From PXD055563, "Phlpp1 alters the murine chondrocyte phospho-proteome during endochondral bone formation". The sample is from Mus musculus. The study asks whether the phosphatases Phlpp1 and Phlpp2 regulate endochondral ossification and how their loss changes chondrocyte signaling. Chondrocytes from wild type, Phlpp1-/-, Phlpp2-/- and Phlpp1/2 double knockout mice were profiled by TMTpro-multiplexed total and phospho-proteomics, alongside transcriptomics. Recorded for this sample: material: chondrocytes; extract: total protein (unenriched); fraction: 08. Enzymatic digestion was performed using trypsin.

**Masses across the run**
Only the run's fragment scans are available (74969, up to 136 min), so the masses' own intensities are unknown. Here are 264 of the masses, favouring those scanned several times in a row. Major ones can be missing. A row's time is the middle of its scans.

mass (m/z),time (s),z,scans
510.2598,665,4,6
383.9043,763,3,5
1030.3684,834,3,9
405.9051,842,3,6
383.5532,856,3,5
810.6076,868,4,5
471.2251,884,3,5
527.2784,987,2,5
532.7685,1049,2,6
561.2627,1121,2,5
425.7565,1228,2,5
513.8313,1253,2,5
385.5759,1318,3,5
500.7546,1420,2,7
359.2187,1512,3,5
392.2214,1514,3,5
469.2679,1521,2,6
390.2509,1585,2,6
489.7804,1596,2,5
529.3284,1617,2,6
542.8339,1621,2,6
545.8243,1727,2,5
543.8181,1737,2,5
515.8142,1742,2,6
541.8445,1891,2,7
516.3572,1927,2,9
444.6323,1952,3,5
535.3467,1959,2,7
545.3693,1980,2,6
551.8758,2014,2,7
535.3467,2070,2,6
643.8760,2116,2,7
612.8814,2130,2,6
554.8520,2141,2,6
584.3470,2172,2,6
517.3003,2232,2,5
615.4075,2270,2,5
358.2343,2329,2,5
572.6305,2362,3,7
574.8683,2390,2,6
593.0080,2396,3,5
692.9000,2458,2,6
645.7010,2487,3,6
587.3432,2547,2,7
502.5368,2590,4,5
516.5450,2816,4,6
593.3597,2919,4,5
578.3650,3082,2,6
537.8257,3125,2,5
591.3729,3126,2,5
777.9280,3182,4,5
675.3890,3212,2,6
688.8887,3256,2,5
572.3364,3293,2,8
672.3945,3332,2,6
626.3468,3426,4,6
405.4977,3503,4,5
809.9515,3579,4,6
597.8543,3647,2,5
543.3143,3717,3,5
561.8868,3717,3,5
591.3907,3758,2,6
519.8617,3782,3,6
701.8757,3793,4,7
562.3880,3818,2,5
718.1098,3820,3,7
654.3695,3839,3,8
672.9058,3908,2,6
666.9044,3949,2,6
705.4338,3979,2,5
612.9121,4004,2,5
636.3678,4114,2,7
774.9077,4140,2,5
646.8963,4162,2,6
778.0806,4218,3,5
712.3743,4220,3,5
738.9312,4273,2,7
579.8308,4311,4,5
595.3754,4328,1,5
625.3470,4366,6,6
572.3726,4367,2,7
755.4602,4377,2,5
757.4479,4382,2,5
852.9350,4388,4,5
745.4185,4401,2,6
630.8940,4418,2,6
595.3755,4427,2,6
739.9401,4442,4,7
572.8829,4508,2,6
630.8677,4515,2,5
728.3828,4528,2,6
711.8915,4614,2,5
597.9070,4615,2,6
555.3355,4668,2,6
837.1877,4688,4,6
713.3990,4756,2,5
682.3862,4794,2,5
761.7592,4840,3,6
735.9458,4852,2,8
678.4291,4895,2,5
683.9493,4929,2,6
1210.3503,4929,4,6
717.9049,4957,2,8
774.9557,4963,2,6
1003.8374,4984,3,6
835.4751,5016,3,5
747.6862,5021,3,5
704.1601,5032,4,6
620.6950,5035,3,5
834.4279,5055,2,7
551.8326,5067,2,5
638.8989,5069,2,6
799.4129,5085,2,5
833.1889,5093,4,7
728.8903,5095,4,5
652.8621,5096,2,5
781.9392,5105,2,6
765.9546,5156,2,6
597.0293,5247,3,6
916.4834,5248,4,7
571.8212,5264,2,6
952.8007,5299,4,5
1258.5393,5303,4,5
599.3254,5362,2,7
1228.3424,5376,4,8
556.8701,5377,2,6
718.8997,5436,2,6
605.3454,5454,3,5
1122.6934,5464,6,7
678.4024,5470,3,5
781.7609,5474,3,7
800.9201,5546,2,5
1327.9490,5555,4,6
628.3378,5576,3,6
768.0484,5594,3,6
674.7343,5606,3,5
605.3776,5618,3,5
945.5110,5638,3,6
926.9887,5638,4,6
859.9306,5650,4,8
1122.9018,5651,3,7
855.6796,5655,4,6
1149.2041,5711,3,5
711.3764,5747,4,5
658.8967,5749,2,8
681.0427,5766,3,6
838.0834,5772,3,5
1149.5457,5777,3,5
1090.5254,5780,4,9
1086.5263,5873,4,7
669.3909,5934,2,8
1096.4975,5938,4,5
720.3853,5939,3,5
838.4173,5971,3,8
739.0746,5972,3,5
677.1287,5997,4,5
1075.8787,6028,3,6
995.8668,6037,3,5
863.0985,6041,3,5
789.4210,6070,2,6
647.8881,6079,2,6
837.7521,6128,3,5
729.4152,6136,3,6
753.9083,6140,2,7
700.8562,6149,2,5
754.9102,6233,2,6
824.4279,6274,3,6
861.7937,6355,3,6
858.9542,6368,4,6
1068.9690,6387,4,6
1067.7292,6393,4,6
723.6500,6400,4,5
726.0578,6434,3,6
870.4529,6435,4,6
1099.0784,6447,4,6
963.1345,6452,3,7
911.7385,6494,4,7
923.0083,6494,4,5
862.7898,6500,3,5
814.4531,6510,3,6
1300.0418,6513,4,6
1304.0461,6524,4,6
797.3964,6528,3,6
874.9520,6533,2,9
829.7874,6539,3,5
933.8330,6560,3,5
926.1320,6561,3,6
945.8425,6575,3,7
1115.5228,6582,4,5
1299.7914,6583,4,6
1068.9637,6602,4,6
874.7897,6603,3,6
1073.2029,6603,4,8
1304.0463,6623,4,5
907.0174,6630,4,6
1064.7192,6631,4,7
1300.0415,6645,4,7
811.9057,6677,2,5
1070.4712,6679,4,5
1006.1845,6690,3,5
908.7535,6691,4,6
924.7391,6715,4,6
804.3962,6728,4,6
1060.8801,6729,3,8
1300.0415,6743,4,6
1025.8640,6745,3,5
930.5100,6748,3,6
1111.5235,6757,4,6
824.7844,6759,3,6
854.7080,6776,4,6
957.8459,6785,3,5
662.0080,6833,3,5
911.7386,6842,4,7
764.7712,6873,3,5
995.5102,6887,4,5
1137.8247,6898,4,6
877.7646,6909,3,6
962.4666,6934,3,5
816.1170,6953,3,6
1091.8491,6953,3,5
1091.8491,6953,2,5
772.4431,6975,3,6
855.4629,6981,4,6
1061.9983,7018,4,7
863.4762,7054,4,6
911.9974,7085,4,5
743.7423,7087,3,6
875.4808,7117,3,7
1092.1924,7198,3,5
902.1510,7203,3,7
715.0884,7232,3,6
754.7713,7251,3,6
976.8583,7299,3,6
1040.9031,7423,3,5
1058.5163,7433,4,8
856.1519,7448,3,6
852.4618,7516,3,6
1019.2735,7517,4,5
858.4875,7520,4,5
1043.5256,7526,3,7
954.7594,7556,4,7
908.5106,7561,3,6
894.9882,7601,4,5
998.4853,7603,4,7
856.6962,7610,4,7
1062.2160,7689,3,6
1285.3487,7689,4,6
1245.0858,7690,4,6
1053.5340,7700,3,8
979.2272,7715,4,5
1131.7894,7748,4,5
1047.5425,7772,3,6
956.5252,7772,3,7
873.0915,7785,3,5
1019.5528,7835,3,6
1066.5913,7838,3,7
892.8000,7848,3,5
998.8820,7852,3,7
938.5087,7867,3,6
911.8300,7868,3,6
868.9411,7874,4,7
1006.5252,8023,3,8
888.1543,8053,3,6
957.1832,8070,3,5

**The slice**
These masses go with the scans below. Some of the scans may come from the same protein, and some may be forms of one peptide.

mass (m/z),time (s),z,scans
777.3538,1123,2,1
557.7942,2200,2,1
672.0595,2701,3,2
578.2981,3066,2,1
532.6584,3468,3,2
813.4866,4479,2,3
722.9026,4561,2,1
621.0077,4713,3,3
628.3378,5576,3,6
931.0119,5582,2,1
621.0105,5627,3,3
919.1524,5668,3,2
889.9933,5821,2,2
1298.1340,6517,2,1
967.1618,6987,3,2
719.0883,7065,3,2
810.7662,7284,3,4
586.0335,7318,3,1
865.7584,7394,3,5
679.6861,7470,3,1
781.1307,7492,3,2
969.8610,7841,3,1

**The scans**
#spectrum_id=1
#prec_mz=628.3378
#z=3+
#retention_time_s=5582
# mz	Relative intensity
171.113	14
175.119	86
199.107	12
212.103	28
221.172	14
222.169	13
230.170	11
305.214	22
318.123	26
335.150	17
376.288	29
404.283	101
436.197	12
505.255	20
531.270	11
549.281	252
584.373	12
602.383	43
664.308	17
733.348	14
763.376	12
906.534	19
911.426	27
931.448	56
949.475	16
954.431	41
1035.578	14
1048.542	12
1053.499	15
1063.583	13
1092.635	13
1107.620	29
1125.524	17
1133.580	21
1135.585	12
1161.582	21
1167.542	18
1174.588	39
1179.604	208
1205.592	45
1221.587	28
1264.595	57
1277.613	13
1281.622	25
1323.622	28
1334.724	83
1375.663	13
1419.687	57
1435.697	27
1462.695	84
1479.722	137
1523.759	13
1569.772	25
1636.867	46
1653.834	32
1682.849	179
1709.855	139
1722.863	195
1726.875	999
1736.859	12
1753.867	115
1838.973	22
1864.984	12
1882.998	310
Identified fragments: no ion series assigned
Likeliest peptide: no peptide assigned

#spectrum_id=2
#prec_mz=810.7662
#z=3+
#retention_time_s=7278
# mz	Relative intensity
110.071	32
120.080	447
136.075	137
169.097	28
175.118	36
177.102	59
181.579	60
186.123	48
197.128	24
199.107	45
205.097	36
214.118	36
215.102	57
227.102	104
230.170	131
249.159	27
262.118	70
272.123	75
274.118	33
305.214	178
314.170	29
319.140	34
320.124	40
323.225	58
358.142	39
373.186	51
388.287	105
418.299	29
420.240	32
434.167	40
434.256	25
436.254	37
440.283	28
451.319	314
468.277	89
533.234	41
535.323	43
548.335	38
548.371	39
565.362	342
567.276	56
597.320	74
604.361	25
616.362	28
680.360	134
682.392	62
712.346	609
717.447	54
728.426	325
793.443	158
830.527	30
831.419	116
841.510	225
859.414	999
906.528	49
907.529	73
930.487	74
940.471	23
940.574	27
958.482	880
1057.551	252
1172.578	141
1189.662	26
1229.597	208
Identified fragments: 451.319 y(1), 565.362 y(2), 728.426 y(3), 841.510 y(4), 940.574 y(5), 468.277 b(1), 597.320 b(2), 712.346 b(3), 859.414 b(4), 958.482 b(5), 1057.551 b(6), 1172.578 b(7), 1229.597 b(8), 548.335 y(2)-NH3, 940.471 b(5)-H2O, 440.283 a(1), 831.419 a(4), 930.487 a(5), 177.102 GF-CO internal, 186.123 NV-CO internal, 205.097 GF internal, 214.118 NV internal, 215.102 VD internal, 262.118 FN internal, 272.123 VDG internal, 314.170 VVD internal, 319.140 GFN internal, 320.124 DGF internal, 434.167 DGFN internal, 120.080 imm. F, 136.075 imm. Y, 305.214 intact tag
Likeliest peptide: [+304.2071]-YEDFVVDGFNVLYNK[+304.2071] (prob. 0.99)
Protein: Pyridoxal-dependent decarboxylase domain-containing protein 1 (Pdxdc1, Q99K01)

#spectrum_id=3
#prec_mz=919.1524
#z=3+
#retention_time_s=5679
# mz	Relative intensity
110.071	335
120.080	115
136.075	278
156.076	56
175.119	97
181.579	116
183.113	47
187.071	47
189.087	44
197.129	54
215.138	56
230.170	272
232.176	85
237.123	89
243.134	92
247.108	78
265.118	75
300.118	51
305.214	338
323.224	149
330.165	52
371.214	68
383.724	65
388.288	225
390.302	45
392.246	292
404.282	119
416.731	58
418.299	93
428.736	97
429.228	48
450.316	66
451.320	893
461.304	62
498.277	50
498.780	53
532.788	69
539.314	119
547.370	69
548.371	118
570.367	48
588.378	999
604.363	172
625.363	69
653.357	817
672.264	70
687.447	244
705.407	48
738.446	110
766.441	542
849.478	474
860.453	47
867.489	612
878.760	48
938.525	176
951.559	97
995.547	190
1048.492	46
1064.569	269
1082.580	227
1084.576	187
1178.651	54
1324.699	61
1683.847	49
Identified fragments: 451.320 y(1), 588.378 y(2), 687.447 y(3), 951.559 y(5), 392.246 b(1), 539.314 b(2), 653.357 b(3), 766.441 b(4), 867.489 b(5), 938.525 b(6), 995.547 b(7), 1082.580 b(8), 1324.699 b(10), 570.367 y(2)-H2O, 849.478 b(5)-H2O, 1064.569 b(8)-H2O, 625.363 a(3), 738.446 a(4), 189.087 ST internal, 197.129 LT-H2O internal, 215.138 LT internal, 237.123 YT-CO internal, 243.134 LE internal, 247.108 YT-H2O internal, 265.118 YT internal, 330.165 SLE internal, 110.071 imm. H, 120.080 imm. F, 136.075 imm. Y, 305.214 intact tag
Likeliest peptide: [+304.2071]-SFNLTAGSLESTEYTYVHK[+304.2071] (prob. 0.99)
Protein: Pyridoxal-dependent decarboxylase domain-containing protein 1 (Pdxdc1, Q99K01)

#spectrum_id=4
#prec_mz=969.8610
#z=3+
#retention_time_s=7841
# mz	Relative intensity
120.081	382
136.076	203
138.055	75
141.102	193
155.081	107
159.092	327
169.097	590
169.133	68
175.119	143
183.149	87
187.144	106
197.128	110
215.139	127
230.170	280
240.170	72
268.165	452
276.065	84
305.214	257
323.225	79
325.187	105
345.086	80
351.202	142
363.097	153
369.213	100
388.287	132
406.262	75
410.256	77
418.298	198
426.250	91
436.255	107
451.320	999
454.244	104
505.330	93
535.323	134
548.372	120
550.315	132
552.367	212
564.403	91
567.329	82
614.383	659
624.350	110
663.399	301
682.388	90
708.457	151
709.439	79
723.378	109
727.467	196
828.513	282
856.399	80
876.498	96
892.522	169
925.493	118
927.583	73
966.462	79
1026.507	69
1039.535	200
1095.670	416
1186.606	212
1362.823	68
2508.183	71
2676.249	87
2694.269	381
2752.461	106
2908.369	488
Identified fragments: 451.320 y(1), 614.383 y(2), 727.467 y(3), 828.513 y(4), 927.583 y(5), 1095.670 y(7), 1362.823 y(10), 276.065 b(2), 363.097 b(3), 345.086 b(3)-H2O, 268.165 PGL internal, 369.213 LTPG internal, 436.255 PAVPA internal, 454.244 PGLW internal, 535.323 PAVPAV internal, 567.329 PGLWL internal, 624.350 PGLWLG internal, 136.076 imm. Y, 159.092 imm. W, 305.214 intact tag
Likeliest peptide: C[+57.0215]DSMTLTPGLWLGLPAVPAVTLYK[+304.2071] (prob. 0.90)
Protein: Pyridoxal-dependent decarboxylase domain-containing protein 1 (Pdxdc1, Q99K01)

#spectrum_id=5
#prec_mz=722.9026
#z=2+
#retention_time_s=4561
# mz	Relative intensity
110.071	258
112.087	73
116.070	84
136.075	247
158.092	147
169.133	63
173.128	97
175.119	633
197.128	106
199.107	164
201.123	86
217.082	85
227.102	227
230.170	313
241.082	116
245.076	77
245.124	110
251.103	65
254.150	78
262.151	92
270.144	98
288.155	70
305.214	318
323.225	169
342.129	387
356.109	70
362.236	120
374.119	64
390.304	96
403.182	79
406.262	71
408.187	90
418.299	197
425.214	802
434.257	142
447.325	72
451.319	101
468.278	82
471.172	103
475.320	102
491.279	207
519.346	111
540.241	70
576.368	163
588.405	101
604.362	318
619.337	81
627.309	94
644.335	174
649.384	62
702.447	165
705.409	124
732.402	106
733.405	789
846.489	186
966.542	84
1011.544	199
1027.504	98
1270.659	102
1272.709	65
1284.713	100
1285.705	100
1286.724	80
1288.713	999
Identified fragments: 175.119 y(1), 262.151 y(2), 425.214 y(3), 540.241 y(4), 1027.504 y(9), 418.299 b(1), 519.346 b(2), 158.092 y(1)-NH3, 245.124 y(2)-NH3, 408.187 y(3)-NH3, 390.304 a(1), 270.144 TVS-H2O internal, 288.155 TVS internal, 403.182 SSLD internal, 112.087 imm. R-NH3, 136.075 imm. Y, 305.214 intact tag
Likeliest peptide: [+304.2071]-LTVSSLDYSR (prob. 0.99)
Protein: Rapamycin-insensitive companion of mTOR (Rictor, Q6QI06)

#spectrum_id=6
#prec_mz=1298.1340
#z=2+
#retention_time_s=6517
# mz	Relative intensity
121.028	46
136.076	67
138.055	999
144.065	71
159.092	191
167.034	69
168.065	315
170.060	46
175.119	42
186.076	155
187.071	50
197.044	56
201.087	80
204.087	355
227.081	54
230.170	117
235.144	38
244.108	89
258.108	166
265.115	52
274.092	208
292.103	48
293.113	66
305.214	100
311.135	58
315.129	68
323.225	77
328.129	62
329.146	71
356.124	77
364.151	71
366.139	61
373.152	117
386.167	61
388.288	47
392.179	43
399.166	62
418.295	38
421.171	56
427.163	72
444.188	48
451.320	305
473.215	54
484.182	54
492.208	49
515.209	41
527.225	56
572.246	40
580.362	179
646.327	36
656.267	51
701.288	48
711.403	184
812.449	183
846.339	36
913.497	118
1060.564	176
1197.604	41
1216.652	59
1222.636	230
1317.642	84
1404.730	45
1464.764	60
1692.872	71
Identified fragments: 451.320 y(1), 580.362 y(2), 711.403 y(3), 812.449 y(4), 913.497 y(5), 1060.564 y(6), 1216.652 y(8), 1404.730 y(10), 244.108 b(2), 373.152 b(3), 444.188 b(4), 572.246 b(6), 701.288 b(7), 846.339 b(8)-H2O, 258.108 GEA internal, 315.129 GEAG internal, 329.146 EAGA internal, 364.151 AEY internal, 392.179 EYV internal, 421.171 GAEY internal, 136.076 imm. Y, 159.092 imm. W, 305.214 intact tag
Likeliest peptide: WGEAGAEYVVESTGVFTTMEK[+304.2071] (prob. 0.99)
Protein: Glyceraldehyde-3-phosphate dehydrogenase (Gapdh, P16858)

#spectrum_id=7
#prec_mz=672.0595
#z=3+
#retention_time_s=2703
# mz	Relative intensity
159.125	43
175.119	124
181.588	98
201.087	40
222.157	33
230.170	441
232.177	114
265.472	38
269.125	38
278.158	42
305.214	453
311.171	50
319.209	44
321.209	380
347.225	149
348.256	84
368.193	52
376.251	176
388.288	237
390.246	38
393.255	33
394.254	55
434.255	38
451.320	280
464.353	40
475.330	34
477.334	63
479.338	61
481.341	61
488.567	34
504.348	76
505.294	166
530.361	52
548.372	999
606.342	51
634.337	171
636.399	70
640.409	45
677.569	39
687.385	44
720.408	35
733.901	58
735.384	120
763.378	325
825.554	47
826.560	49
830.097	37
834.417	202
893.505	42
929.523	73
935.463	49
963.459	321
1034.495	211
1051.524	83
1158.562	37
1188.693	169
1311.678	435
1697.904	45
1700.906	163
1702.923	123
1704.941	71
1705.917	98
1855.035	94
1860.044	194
Identified fragments: 451.320 y(1), 548.372 y(2), 376.251 b(1), 505.294 b(2), 634.337 b(3), 763.378 b(4), 834.417 b(5), 963.459 b(6), 1034.495 b(7), 733.901 b(8)(2+), 530.361 y(2)-H2O, 348.256 a(1), 606.342 a(3), 735.384 a(4), 935.463 a(6), 305.214 intact tag
Likeliest peptide: [+304.2071]-AEEEAEAK[+304.2071]PK[+304.2071] (prob. 0.99)
Protein: Probable ATP-dependent RNA helicase DDX23 (Ddx23, D3Z0M9)

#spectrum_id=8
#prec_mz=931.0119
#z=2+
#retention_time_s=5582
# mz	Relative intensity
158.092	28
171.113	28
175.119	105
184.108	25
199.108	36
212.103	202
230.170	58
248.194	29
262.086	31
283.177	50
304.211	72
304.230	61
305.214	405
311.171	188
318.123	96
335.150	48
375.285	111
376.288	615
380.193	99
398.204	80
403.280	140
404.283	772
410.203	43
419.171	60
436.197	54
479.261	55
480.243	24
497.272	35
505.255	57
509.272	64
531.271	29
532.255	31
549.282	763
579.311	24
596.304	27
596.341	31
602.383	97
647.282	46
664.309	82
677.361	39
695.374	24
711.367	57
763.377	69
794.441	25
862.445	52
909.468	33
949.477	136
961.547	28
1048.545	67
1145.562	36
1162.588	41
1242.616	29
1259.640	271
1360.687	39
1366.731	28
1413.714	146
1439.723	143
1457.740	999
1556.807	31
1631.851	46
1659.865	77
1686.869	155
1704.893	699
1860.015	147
Identified fragments: 175.119 y(1), 335.150 y(2), 436.197 y(3), 549.282 y(4), 664.309 y(5), 763.377 y(6), 862.445 y(7), 949.477 y(8), 1048.545 y(9), 1162.588 y(10), 1259.640 y(11), 1360.687 y(12), 1457.740 y(13), 404.283 b(1), 602.383 b(3), 158.092 y(1)-NH3, 318.123 y(2)-NH3, 419.171 y(3)-NH3, 531.271 y(4)-H2O, 532.255 y(4)-NH3, 647.282 y(5)-NH3, 1145.562 y(10)-NH3, 1242.616 y(11)-NH3, 1439.723 y(13)-H2O, 376.288 a(1), 171.113 PT-CO internal, 184.108 PN-CO internal, 199.108 PT internal, 212.103 PN internal, 262.086 TC[+57.0215] internal, 311.171 PNV internal, 398.204 PNVS internal, 410.203 PTPN internal, 497.272 PNVSV internal, 509.272 PTPNV internal, 596.304 PTPNVS internal, 596.341 PNVSVV internal, 305.214 intact tag
Likeliest peptide: [+304.2071]-VPTPNVSVVDLTC[+57.0215]R (prob. 0.99)
Protein: Glyceraldehyde-3-phosphate dehydrogenase (Gapdh, P16858) (or a close relative)

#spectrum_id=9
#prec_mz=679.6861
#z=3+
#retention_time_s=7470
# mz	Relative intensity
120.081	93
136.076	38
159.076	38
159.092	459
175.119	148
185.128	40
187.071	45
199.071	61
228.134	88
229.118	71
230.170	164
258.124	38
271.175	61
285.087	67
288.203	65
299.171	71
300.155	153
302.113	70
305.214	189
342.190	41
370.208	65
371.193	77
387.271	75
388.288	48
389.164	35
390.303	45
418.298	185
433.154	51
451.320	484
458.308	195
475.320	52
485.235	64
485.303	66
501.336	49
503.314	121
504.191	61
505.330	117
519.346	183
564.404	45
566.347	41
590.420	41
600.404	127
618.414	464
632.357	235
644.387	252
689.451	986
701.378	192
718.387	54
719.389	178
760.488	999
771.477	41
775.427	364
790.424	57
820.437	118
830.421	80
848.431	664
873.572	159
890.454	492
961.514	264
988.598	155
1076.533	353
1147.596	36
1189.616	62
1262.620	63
Identified fragments: 175.119 y(1), 288.203 y(2), 387.271 y(3), 458.308 y(4), 644.387 y(5), 775.427 y(6), 890.454 y(7), 1076.533 y(8), 1189.616 y(9), 503.314 b(2), 632.357 b(3), 719.389 b(4), 848.431 b(5), 961.514 b(6), 1147.596 b(7), 1262.620 b(8), 271.175 y(2)-NH3, 485.303 b(2)-H2O, 701.378 b(4)-H2O, 830.421 b(5)-H2O, 475.320 a(2), 820.437 a(5), 258.124 WA internal, 302.113 WD internal, 389.164 MWA internal, 433.154 WDM internal, 504.191 DMWA internal, 159.092 imm. W, 305.214 intact tag
Likeliest peptide: [+304.2071]-PTESELWDMWAVIR (prob. 0.99)
Protein: Mesoderm-specific transcript protein (Mest, Q07646)

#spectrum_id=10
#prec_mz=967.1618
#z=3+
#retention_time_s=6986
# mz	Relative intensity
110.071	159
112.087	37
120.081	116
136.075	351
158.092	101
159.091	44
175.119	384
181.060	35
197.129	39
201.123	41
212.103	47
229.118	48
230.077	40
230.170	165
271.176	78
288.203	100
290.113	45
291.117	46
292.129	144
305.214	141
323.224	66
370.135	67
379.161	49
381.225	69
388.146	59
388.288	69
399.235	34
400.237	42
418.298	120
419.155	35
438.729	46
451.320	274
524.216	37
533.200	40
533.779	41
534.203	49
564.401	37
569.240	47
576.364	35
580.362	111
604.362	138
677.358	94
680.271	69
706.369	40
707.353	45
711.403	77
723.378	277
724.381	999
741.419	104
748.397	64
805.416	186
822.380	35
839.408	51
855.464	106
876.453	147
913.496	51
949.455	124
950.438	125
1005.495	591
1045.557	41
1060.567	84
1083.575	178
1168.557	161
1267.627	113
Relative to scan 6, this peptide measures about 304.21 Da heavier. Recurring here: scan 6's y(1), y(2), y(3), y(5) and y(6). Shifted by that mass: that scan's b(3) to 677.358, b(4) to 748.397, b(6) to 876.453, b(7) to 1005.495.
Identified fragments: 451.320 y(1), 580.362 y(2), 711.403 y(3), 913.496 y(5), 1060.567 y(6), 677.358 b(3), 748.397 b(4), 805.416 b(5), 876.453 b(6), 1005.495 b(7), 1168.557 b(8), 1267.627 b(9), 120.081 imm. F, 136.075 imm. Y, 159.091 imm. W, 305.214 intact tag
Likeliest peptide: [+304.2071]-WGEAGAEYVVESTGVFTTMEK[+304.2071] (prob. 0.99)
Protein: Glyceraldehyde-3-phosphate dehydrogenase (Gapdh, P16858)

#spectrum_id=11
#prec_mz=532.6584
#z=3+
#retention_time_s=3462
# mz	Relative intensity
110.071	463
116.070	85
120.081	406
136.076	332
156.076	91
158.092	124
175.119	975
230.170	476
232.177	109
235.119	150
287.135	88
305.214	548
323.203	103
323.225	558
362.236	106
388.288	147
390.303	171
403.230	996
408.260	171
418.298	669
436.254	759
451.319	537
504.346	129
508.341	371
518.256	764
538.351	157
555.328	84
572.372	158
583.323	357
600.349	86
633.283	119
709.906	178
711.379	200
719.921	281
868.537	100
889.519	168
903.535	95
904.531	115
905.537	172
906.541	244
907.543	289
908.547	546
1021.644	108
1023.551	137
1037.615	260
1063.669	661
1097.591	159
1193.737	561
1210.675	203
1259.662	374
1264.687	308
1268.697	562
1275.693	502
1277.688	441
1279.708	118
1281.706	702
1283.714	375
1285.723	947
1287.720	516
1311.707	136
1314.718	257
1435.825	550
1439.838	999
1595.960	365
Identified fragments: 175.119 y(1), 403.230 y(3), 518.256 y(4), 633.283 y(5), 418.298 b(1), 1193.737 b(5), 158.092 y(1)-NH3, 287.135 y(2)-NH3, 390.303 a(1), 1595.960 p, 305.214 intact tag
Likeliest peptide: [+304.2071]-LIK[+304.2071]DDVER (prob. 0.99)
Protein: Pyridoxal-dependent decarboxylase domain-containing protein 1 (Pdxdc1, Q99K01)

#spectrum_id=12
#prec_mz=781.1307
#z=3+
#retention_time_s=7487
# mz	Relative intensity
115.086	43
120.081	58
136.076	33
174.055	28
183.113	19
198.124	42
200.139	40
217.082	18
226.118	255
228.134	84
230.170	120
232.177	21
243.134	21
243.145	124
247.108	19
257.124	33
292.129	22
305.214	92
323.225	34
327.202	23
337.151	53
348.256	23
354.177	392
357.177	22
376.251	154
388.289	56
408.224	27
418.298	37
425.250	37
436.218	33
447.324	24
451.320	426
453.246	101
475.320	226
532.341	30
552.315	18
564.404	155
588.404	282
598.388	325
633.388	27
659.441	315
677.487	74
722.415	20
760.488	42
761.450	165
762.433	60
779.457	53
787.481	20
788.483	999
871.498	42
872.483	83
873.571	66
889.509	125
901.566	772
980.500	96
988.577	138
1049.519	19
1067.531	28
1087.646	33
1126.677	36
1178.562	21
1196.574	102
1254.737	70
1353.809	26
Identified fragments: 451.320 y(1), 598.388 y(2), 761.450 y(3), 889.509 y(4), 988.577 y(5), 1087.646 y(6), 376.251 b(1), 475.320 b(2), 588.404 b(3), 659.441 b(4), 788.483 b(5), 901.566 b(6), 1126.677 b(8), 1254.737 b(9), 1353.809 b(10), 871.498 y(4)-H2O, 872.483 y(4)-NH3, 348.256 a(1), 447.324 a(2), 760.488 a(5), 873.571 a(6), 198.124 PQ-CO internal, 200.139 QV-CO internal, 226.118 PQ internal, 228.134 QV internal, 243.134 EL internal, 257.124 QQ internal, 292.129 QY internal, 327.202 QVV internal, 354.177 PQQ internal, 453.246 PQQV internal, 552.315 PQQVV internal, 120.081 imm. F, 136.076 imm. Y, 305.214 intact tag
Likeliest peptide: [+304.2071]-AVLAELPQQVVQYFK[+304.2071] (prob. 0.99)
Protein: Copine-2 (Cpne2, P59108)

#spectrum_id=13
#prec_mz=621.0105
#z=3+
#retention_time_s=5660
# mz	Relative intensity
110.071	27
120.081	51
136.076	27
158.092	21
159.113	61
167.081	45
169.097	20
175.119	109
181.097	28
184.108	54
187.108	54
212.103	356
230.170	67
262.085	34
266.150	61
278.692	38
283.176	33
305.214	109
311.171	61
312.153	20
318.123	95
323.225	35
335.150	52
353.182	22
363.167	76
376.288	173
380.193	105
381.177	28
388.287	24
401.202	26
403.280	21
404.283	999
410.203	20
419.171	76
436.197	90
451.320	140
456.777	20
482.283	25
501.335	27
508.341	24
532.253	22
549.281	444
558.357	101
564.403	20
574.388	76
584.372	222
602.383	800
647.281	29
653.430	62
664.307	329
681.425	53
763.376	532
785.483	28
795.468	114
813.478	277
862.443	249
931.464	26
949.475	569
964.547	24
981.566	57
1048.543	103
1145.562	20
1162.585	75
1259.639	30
Same neutral mass as scan 8, at another charge. Recurring here: that scan's y(4), y(5), y(6), y(7), y(8), y(9), y(10) and y(11).
Identified fragments: 175.119 y(1), 335.150 y(2), 436.197 y(3), 549.281 y(4), 664.307 y(5), 763.376 y(6), 862.443 y(7), 949.475 y(8), 1048.543 y(9), 1162.585 y(10), 1259.639 y(11), 404.283 b(1), 501.335 b(2), 602.383 b(3), 813.478 b(5), 158.092 y(1)-NH3, 318.123 y(2)-NH3, 419.171 y(3)-NH3, 532.253 y(4)-NH3, 647.281 y(5)-NH3, 931.464 y(8)-H2O, 1145.562 y(10)-NH3, 584.372 b(3)-H2O, 681.425 b(4)-H2O, 795.468 b(5)-H2O, 981.566 b(7)-H2O, 376.288 a(1), 574.388 a(3), 785.483 a(5), 159.113 VS-CO internal, 169.097 VS-H2O internal, 184.108 PN-CO internal, 187.108 VS internal, 212.103 PN internal, 262.085 TC[+57.0215] internal, 311.171 PNV internal, 401.202 SVVD internal, 410.203 PTPN internal, 305.214 intact tag
Likeliest peptide: [+304.2071]-VPTPNVSVVDLTC[+57.0215]R (prob. 0.99)
Protein: Glyceraldehyde-3-phosphate dehydrogenase (Gapdh, P16858) (or a close relative)

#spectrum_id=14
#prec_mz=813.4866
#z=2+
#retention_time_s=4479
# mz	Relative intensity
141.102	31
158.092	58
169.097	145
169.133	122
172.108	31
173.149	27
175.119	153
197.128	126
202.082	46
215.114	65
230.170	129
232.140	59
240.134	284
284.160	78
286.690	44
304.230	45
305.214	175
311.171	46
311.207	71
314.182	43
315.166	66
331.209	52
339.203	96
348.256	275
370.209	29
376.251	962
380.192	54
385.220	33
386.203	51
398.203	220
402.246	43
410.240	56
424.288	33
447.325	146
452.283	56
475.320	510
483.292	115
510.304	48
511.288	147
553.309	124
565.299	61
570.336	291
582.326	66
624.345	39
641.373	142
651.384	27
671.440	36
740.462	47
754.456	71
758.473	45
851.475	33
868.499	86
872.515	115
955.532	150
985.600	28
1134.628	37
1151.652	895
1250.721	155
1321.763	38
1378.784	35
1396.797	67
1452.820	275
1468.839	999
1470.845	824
Identified fragments: 175.119 y(1), 232.140 y(2), 331.209 y(3), 402.246 y(4), 570.336 y(6), 641.373 y(7), 754.456 y(8), 868.499 y(9), 955.532 y(10), 1151.652 y(12), 1250.721 y(13), 376.251 b(1), 475.320 b(2), 671.440 b(4), 758.473 b(5), 872.515 b(6), 985.600 b(7), 158.092 y(1)-NH3, 215.114 y(2)-NH3, 314.182 y(3)-NH3, 385.220 y(4)-NH3, 553.309 y(6)-NH3, 624.345 y(7)-NH3, 851.475 y(9)-NH3, 1134.628 y(12)-NH3, 740.462 b(5)-H2O, 348.256 a(1), 447.325 a(2), 141.102 AP-CO internal, 169.097 AP internal, 169.133 VP-CO internal, 197.128 VP internal, 202.082 SN internal, 240.134 APA internal, 284.160 PVS internal, 311.171 APAA internal, 315.166 SNI internal, 339.203 PAAV internal, 386.203 SNIA internal, 398.203 PVSN internal, 511.288 PVSNI internal, 582.326 PVSNIA internal, 305.214 intact tag
Likeliest peptide: [+304.2071]-AVPVSNIAPAAVGR (prob. 0.99)
Protein: Pyridoxal-dependent decarboxylase domain-containing protein 1 (Pdxdc1, Q99K01)

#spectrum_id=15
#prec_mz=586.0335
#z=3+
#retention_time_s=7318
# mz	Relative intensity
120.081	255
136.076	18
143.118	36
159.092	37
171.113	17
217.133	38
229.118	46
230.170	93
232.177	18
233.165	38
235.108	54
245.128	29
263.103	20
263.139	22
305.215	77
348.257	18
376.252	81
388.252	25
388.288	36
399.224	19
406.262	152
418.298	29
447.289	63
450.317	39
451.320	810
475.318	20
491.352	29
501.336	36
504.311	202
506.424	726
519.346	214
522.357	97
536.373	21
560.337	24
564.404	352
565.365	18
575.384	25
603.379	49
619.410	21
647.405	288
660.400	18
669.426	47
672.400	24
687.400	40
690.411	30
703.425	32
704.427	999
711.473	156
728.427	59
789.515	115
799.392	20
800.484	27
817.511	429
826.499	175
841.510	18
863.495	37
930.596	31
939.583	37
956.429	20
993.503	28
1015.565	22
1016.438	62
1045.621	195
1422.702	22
Identified fragments: 451.320 y(1), 564.404 y(2), 711.473 y(3), 826.499 y(4), 939.583 y(5), 406.262 b(1), 519.346 b(2), 647.405 b(3), 704.427 b(4), 817.511 b(5), 930.596 b(6), 1045.621 b(7), 501.336 b(2)-H2O, 687.400 b(4)-NH3, 800.484 b(5)-NH3, 491.352 a(2), 619.410 a(3), 789.515 a(5), 143.118 GL-CO internal, 171.113 GL internal, 229.118 ID internal, 235.108 DF-CO internal, 263.103 DF internal, 399.224 GLID internal, 120.081 imm. F, 305.215 intact tag
Likeliest peptide: [+304.2071]-TIQGLIDFIK[+304.2071] (prob. 0.99)
Protein: Ubiquitin-like protein ATG12 (Atg12, Q9CQY1)

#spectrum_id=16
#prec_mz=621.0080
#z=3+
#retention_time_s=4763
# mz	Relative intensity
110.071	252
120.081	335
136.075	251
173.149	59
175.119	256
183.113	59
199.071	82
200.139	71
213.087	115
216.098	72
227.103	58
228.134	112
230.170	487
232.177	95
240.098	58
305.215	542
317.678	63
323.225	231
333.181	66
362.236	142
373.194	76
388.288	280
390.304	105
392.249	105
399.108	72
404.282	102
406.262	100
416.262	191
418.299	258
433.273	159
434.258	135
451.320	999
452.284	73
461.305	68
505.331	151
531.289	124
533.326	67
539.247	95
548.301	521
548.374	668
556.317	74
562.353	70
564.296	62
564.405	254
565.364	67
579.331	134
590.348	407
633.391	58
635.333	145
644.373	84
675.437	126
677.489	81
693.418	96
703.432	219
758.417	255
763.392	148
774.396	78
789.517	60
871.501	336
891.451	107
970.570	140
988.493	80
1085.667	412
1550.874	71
Identified fragments: 175.119 y(1), 416.262 y(3), 531.289 y(4), 644.373 y(5), 758.417 y(6), 871.501 y(7), 970.570 y(8), 362.236 b(1), 433.273 b(2), 548.301 b(3), 635.333 b(4), 763.392 b(5), 891.451 b(6), 305.215 intact tag
Likeliest peptide: [+304.2071]-GADSQQVINIDQLR (prob. 0.99)
Protein: Glutamyl-tRNA(Gln) amidotransferase subunit B, mitochondrial (Gatb, Q99JT1)

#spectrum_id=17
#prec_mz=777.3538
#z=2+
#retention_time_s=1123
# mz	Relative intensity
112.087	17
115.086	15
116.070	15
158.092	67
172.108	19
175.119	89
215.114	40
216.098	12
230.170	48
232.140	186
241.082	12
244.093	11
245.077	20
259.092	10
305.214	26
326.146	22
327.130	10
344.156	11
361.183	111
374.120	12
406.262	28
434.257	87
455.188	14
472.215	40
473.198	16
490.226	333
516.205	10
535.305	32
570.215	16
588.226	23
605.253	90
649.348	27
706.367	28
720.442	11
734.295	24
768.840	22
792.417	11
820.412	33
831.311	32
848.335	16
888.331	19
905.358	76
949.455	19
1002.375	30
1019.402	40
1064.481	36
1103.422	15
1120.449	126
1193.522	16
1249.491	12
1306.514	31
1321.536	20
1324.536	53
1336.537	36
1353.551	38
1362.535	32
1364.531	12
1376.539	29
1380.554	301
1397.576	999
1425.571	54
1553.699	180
Identified fragments: 175.119 y(1), 232.140 y(2), 361.183 y(3), 490.226 y(4), 605.253 y(5), 734.295 y(6), 848.335 y(7), 905.358 y(8), 1019.402 y(9), 1120.449 y(10), 434.257 b(1), 535.305 b(2), 649.348 b(3), 706.367 b(4), 820.412 b(5), 949.455 b(6), 1064.481 b(7), 1193.522 b(8), 158.092 y(1)-NH3, 215.114 y(2)-NH3, 344.156 y(3)-NH3, 472.215 y(4)-H2O, 473.198 y(4)-NH3, 588.226 y(5)-NH3, 831.311 y(7)-NH3, 888.331 y(8)-NH3, 1002.375 y(9)-NH3, 1103.422 y(10)-NH3, 406.262 a(1), 792.417 a(5), 768.840 p-NH3(2+), 1553.699 p, 216.098 TN internal, 241.082 EE-H2O internal, 244.093 NE internal, 245.077 ED internal, 259.092 EE internal, 374.120 EDE internal, 112.087 imm. R-NH3, 305.214 intact tag
Likeliest peptide: [+304.2071]-ETNGNEDEEGR (prob. 0.99)
Protein: Probable ATP-dependent RNA helicase DDX23 (Ddx23, D3Z0M9)

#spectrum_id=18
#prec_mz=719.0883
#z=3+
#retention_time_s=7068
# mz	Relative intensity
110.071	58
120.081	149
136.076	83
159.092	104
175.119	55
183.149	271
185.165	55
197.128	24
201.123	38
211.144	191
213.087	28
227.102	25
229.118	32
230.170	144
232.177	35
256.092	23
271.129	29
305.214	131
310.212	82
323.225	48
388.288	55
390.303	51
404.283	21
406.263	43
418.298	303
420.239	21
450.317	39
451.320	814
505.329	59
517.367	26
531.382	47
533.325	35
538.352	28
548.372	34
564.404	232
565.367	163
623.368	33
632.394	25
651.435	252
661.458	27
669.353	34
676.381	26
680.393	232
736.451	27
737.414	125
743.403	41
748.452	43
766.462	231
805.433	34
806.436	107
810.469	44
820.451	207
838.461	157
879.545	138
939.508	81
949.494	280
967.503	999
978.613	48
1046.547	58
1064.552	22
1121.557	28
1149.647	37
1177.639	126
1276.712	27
Identified fragments: 451.320 y(1), 564.404 y(2), 651.435 y(3), 766.462 y(4), 879.545 y(5), 978.613 y(6), 418.298 b(1), 565.367 b(2), 680.393 b(3), 737.414 b(4), 838.461 b(5), 967.503 b(6), 1064.552 b(7), 1177.639 b(8), 1276.712 b(9), 748.452 y(4)-H2O, 820.451 b(5)-H2O, 949.494 b(6)-H2O, 1046.547 b(7)-H2O, 390.303 a(1), 810.469 a(5), 939.508 a(6), 1149.647 a(8), 183.149 PI-CO internal, 201.123 SL internal, 211.144 PI internal, 227.102 EP internal, 229.118 LD internal, 310.212 PIV internal, 120.081 imm. F, 305.214 intact tag
Likeliest peptide: [+304.2071]-LFDGTEPIVLDSLK[+304.2071] (prob. 0.99)
Protein: BTB/POZ domain-containing protein KCTD1 (Kctd1, Q5M956)

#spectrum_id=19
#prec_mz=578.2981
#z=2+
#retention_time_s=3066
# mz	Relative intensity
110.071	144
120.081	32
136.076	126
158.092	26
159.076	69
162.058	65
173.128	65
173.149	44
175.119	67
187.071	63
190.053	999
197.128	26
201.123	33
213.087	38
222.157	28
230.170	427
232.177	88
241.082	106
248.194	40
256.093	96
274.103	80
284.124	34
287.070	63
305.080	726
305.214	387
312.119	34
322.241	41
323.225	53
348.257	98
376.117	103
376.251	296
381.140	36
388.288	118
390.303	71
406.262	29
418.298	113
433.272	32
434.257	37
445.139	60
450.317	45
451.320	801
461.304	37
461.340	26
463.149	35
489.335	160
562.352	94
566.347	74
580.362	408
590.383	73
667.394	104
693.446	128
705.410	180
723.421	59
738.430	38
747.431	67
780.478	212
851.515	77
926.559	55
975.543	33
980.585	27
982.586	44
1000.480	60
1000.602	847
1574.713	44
Identified fragments: 451.320 y(1), 580.362 y(2), 693.446 y(3), 780.478 y(4), 851.515 y(5), 190.053 b(1), 305.080 b(2), 376.117 b(3), 463.149 b(4), 562.352 y(2)-H2O, 241.082 b(2)-CH4SO, 287.070 b(2)-H2O, 312.119 b(3)-CH4SO, 445.139 b(4)-H2O, 162.058 a(1), 159.076 AS internal, 173.128 SL-CO internal, 187.071 DA internal, 201.123 SL internal, 256.093 DAS-H2O internal, 274.103 DAS internal, 305.214 intact tag
Likeliest peptide: [+42.0106]-M[+15.9949]DASLEK[+304.2071] (prob. 0.99)
Protein: Pyridoxal-dependent decarboxylase domain-containing protein 1 (Pdxdc1, Q99K01)

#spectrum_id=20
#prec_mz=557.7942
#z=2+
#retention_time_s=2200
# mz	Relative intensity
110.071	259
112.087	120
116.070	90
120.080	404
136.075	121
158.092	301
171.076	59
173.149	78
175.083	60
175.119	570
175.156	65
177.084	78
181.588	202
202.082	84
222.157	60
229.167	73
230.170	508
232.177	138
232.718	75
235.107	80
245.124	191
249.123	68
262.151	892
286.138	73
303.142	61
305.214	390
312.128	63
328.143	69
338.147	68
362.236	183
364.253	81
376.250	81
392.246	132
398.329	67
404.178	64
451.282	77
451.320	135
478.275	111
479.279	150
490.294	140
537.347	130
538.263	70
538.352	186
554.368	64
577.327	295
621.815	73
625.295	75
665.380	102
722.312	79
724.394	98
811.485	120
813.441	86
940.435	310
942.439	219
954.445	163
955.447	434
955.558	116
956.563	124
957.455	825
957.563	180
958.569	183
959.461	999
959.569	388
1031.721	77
Identified fragments: 175.119 y(1), 262.151 y(2), 538.263 y(4), 625.295 y(5), 376.250 b(1), 490.294 b(2), 577.327 b(3), 724.394 b(4), 158.092 y(1)-NH3, 245.124 y(2)-NH3, 722.312 y(6)-NH3, 112.087 imm. R-NH3, 120.080 imm. F, 305.214 intact tag
Likeliest peptide: [+304.2071]-ANSFESR (prob. 0.99)
Protein: Rapamycin-insensitive companion of mTOR (Rictor, Q6QI06)

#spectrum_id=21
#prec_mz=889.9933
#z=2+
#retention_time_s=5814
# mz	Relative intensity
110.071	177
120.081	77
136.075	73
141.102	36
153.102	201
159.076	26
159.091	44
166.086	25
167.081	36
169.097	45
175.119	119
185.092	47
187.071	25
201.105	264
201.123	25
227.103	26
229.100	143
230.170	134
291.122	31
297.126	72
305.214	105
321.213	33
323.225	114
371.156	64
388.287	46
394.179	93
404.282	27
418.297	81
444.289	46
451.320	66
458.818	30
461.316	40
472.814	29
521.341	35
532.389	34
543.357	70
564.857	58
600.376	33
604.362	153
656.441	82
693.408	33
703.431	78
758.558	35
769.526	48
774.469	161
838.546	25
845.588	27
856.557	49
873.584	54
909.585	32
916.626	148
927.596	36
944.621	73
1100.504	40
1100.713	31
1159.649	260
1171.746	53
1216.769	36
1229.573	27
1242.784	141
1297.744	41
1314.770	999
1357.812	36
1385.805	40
Identified fragments: 166.086 y(1), 297.126 y(2), 394.179 y(3), 461.316 b(1), 873.584 b(5), 944.621 b(6), 521.341 b(7)(2+), 564.857 b(8)(2+), 600.376 b(9)(2+), 1314.770 b(10), 1385.805 b(11), 693.408 b(11)(2+), 543.357 b(2)-NH3, 656.441 b(3)-NH3, 769.526 b(4)-NH3, 856.557 b(5)-NH3, 927.596 b(6)-NH3, 1297.744 b(10)-NH3, 532.389 a(2), 845.588 a(5), 916.626 a(6), 1357.812 a(11), 371.156 PSAD internal, 120.081 imm. F, 305.214 intact tag
Likeliest peptide: [+304.2071]-RVIISAPSADAPMF (prob. 0.99)
Protein: Glyceraldehyde-3-phosphate dehydrogenase (Gapdh, P16858)

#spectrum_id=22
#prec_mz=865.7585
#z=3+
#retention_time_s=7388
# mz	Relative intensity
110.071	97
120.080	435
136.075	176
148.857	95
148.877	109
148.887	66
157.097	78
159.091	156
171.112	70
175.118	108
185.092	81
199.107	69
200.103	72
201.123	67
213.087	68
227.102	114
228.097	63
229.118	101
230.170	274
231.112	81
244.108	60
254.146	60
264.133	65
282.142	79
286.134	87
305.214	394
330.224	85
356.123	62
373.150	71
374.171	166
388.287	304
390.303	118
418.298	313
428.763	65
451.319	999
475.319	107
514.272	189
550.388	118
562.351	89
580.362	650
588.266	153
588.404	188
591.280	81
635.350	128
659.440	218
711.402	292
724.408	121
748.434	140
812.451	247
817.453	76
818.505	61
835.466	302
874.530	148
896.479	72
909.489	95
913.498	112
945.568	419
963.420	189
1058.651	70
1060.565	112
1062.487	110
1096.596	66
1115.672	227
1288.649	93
The same neutral mass as scan 6, at another charge, but 15 min later. The peaks in common include that scan's b(2), b(3), y(1), y(2), y(3), y(4), y(5) and y(6).
Identified fragments: 451.319 y(1), 580.362 y(2), 711.402 y(3), 812.451 y(4), 913.498 y(5), 1060.565 y(6), 244.108 b(2), 373.150 b(3), 963.420 b(9), 1062.487 b(10), 562.351 y(2)-H2O, 896.479 y(5)-NH3, 200.103 AGA internal, 120.080 imm. F, 136.075 imm. Y, 159.091 imm. W, 305.214 intact tag
Likeliest peptide: WGEAGAEYVVESTGVFTTMEK[+304.2071] (prob. 0.99)
Protein: Glyceraldehyde-3-phosphate dehydrogenase (Gapdh, P16858)

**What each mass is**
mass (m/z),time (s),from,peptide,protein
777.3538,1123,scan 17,[+304.2071]-ETNGNEDEEGR,Ddx23
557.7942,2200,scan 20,[+304.2071]-ANSFESR,Rictor
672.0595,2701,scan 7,[+304.2071]-AEEEAEAK[+304.2071]PK[+304.2071],Ddx23
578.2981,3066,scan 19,[+42.0106]-M[+15.9949]DASLEK[+304.2071],Pdxdc1
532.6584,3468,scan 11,[+304.2071]-LIK[+304.2071]DDVER,Pdxdc1
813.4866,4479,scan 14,[+304.2071]-AVPVSNIAPAAVGR,Pdxdc1
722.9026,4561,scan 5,[+304.2071]-LTVSSLDYSR,Rictor
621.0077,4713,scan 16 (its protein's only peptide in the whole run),[+304.2071]-GADSQQVINIDQLR,Gatb (rests on one peptide)
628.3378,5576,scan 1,unassigned,-
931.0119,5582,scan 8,[+304.2071]-VPTPNVSVVDLTC[+57.0215]R,Gapdh (or a close relative)
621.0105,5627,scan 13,[+304.2071]-VPTPNVSVVDLTC[+57.0215]R,Gapdh (or a close relative)
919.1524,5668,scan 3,[+304.2071]-SFNLTAGSLESTEYTYVHK[+304.2071],Pdxdc1
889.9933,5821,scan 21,[+304.2071]-RVIISAPSADAPMF,Gapdh
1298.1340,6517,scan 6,WGEAGAEYVVESTGVFTTMEK[+304.2071],Gapdh
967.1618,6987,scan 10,[+304.2071]-WGEAGAEYVVESTGVFTTMEK[+304.2071],Gapdh
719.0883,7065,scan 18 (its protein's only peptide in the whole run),[+304.2071]-LFDGTEPIVLDSLK[+304.2071],Kctd1 (rests on one peptide)
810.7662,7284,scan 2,[+304.2071]-YEDFVVDGFNVLYNK[+304.2071],Pdxdc1
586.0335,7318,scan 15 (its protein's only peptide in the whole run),[+304.2071]-TIQGLIDFIK[+304.2071],Atg12 (rests on one peptide)
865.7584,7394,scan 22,WGEAGAEYVVESTGVFTTMEK[+304.2071],Gapdh
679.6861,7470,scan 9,[+304.2071]-PTESELWDMWAVIR,Mest
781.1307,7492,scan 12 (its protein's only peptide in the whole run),[+304.2071]-AVLAELPQQVVQYFK[+304.2071],Cpne2 (rests on one peptide)
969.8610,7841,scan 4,C[+57.0215]DSMTLTPGLWLGLPAVPAVTLYK[+304.2071],Pdxdc1

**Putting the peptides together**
- Scans 2, 3, 4, 11, 14 and 19: 6 peptides of Pyridoxal-dependent decarboxylase domain-containing protein 1 (Pdxdc1, Q99K01). These scans cover residues 1-7, 158-172, 224-231, 292-315, 407-420 and 662-680 of its 787 residues.
- Scans 5 and 20: 2 peptides of Rapamycin-insensitive companion of mTOR (Rictor, Q6QI06). These scans cover residues 700-709 and 1367-1373 of its 1708 residues.
- Scans 6, 8, 10, 13, 21 and 22: 3 peptides of Glyceraldehyde-3-phosphate dehydrogenase (Gapdh, P16858). These scans cover residues 85-105, 116-129 and 233-246 of its 333 residues. 1 of the peptides could also come from a close relative.
- Scans 7 and 17: 2 peptides of Probable ATP-dependent RNA helicase DDX23 (Ddx23, D3Z0M9). These scans cover residues 152-161 and 223-233 of its 819 residues.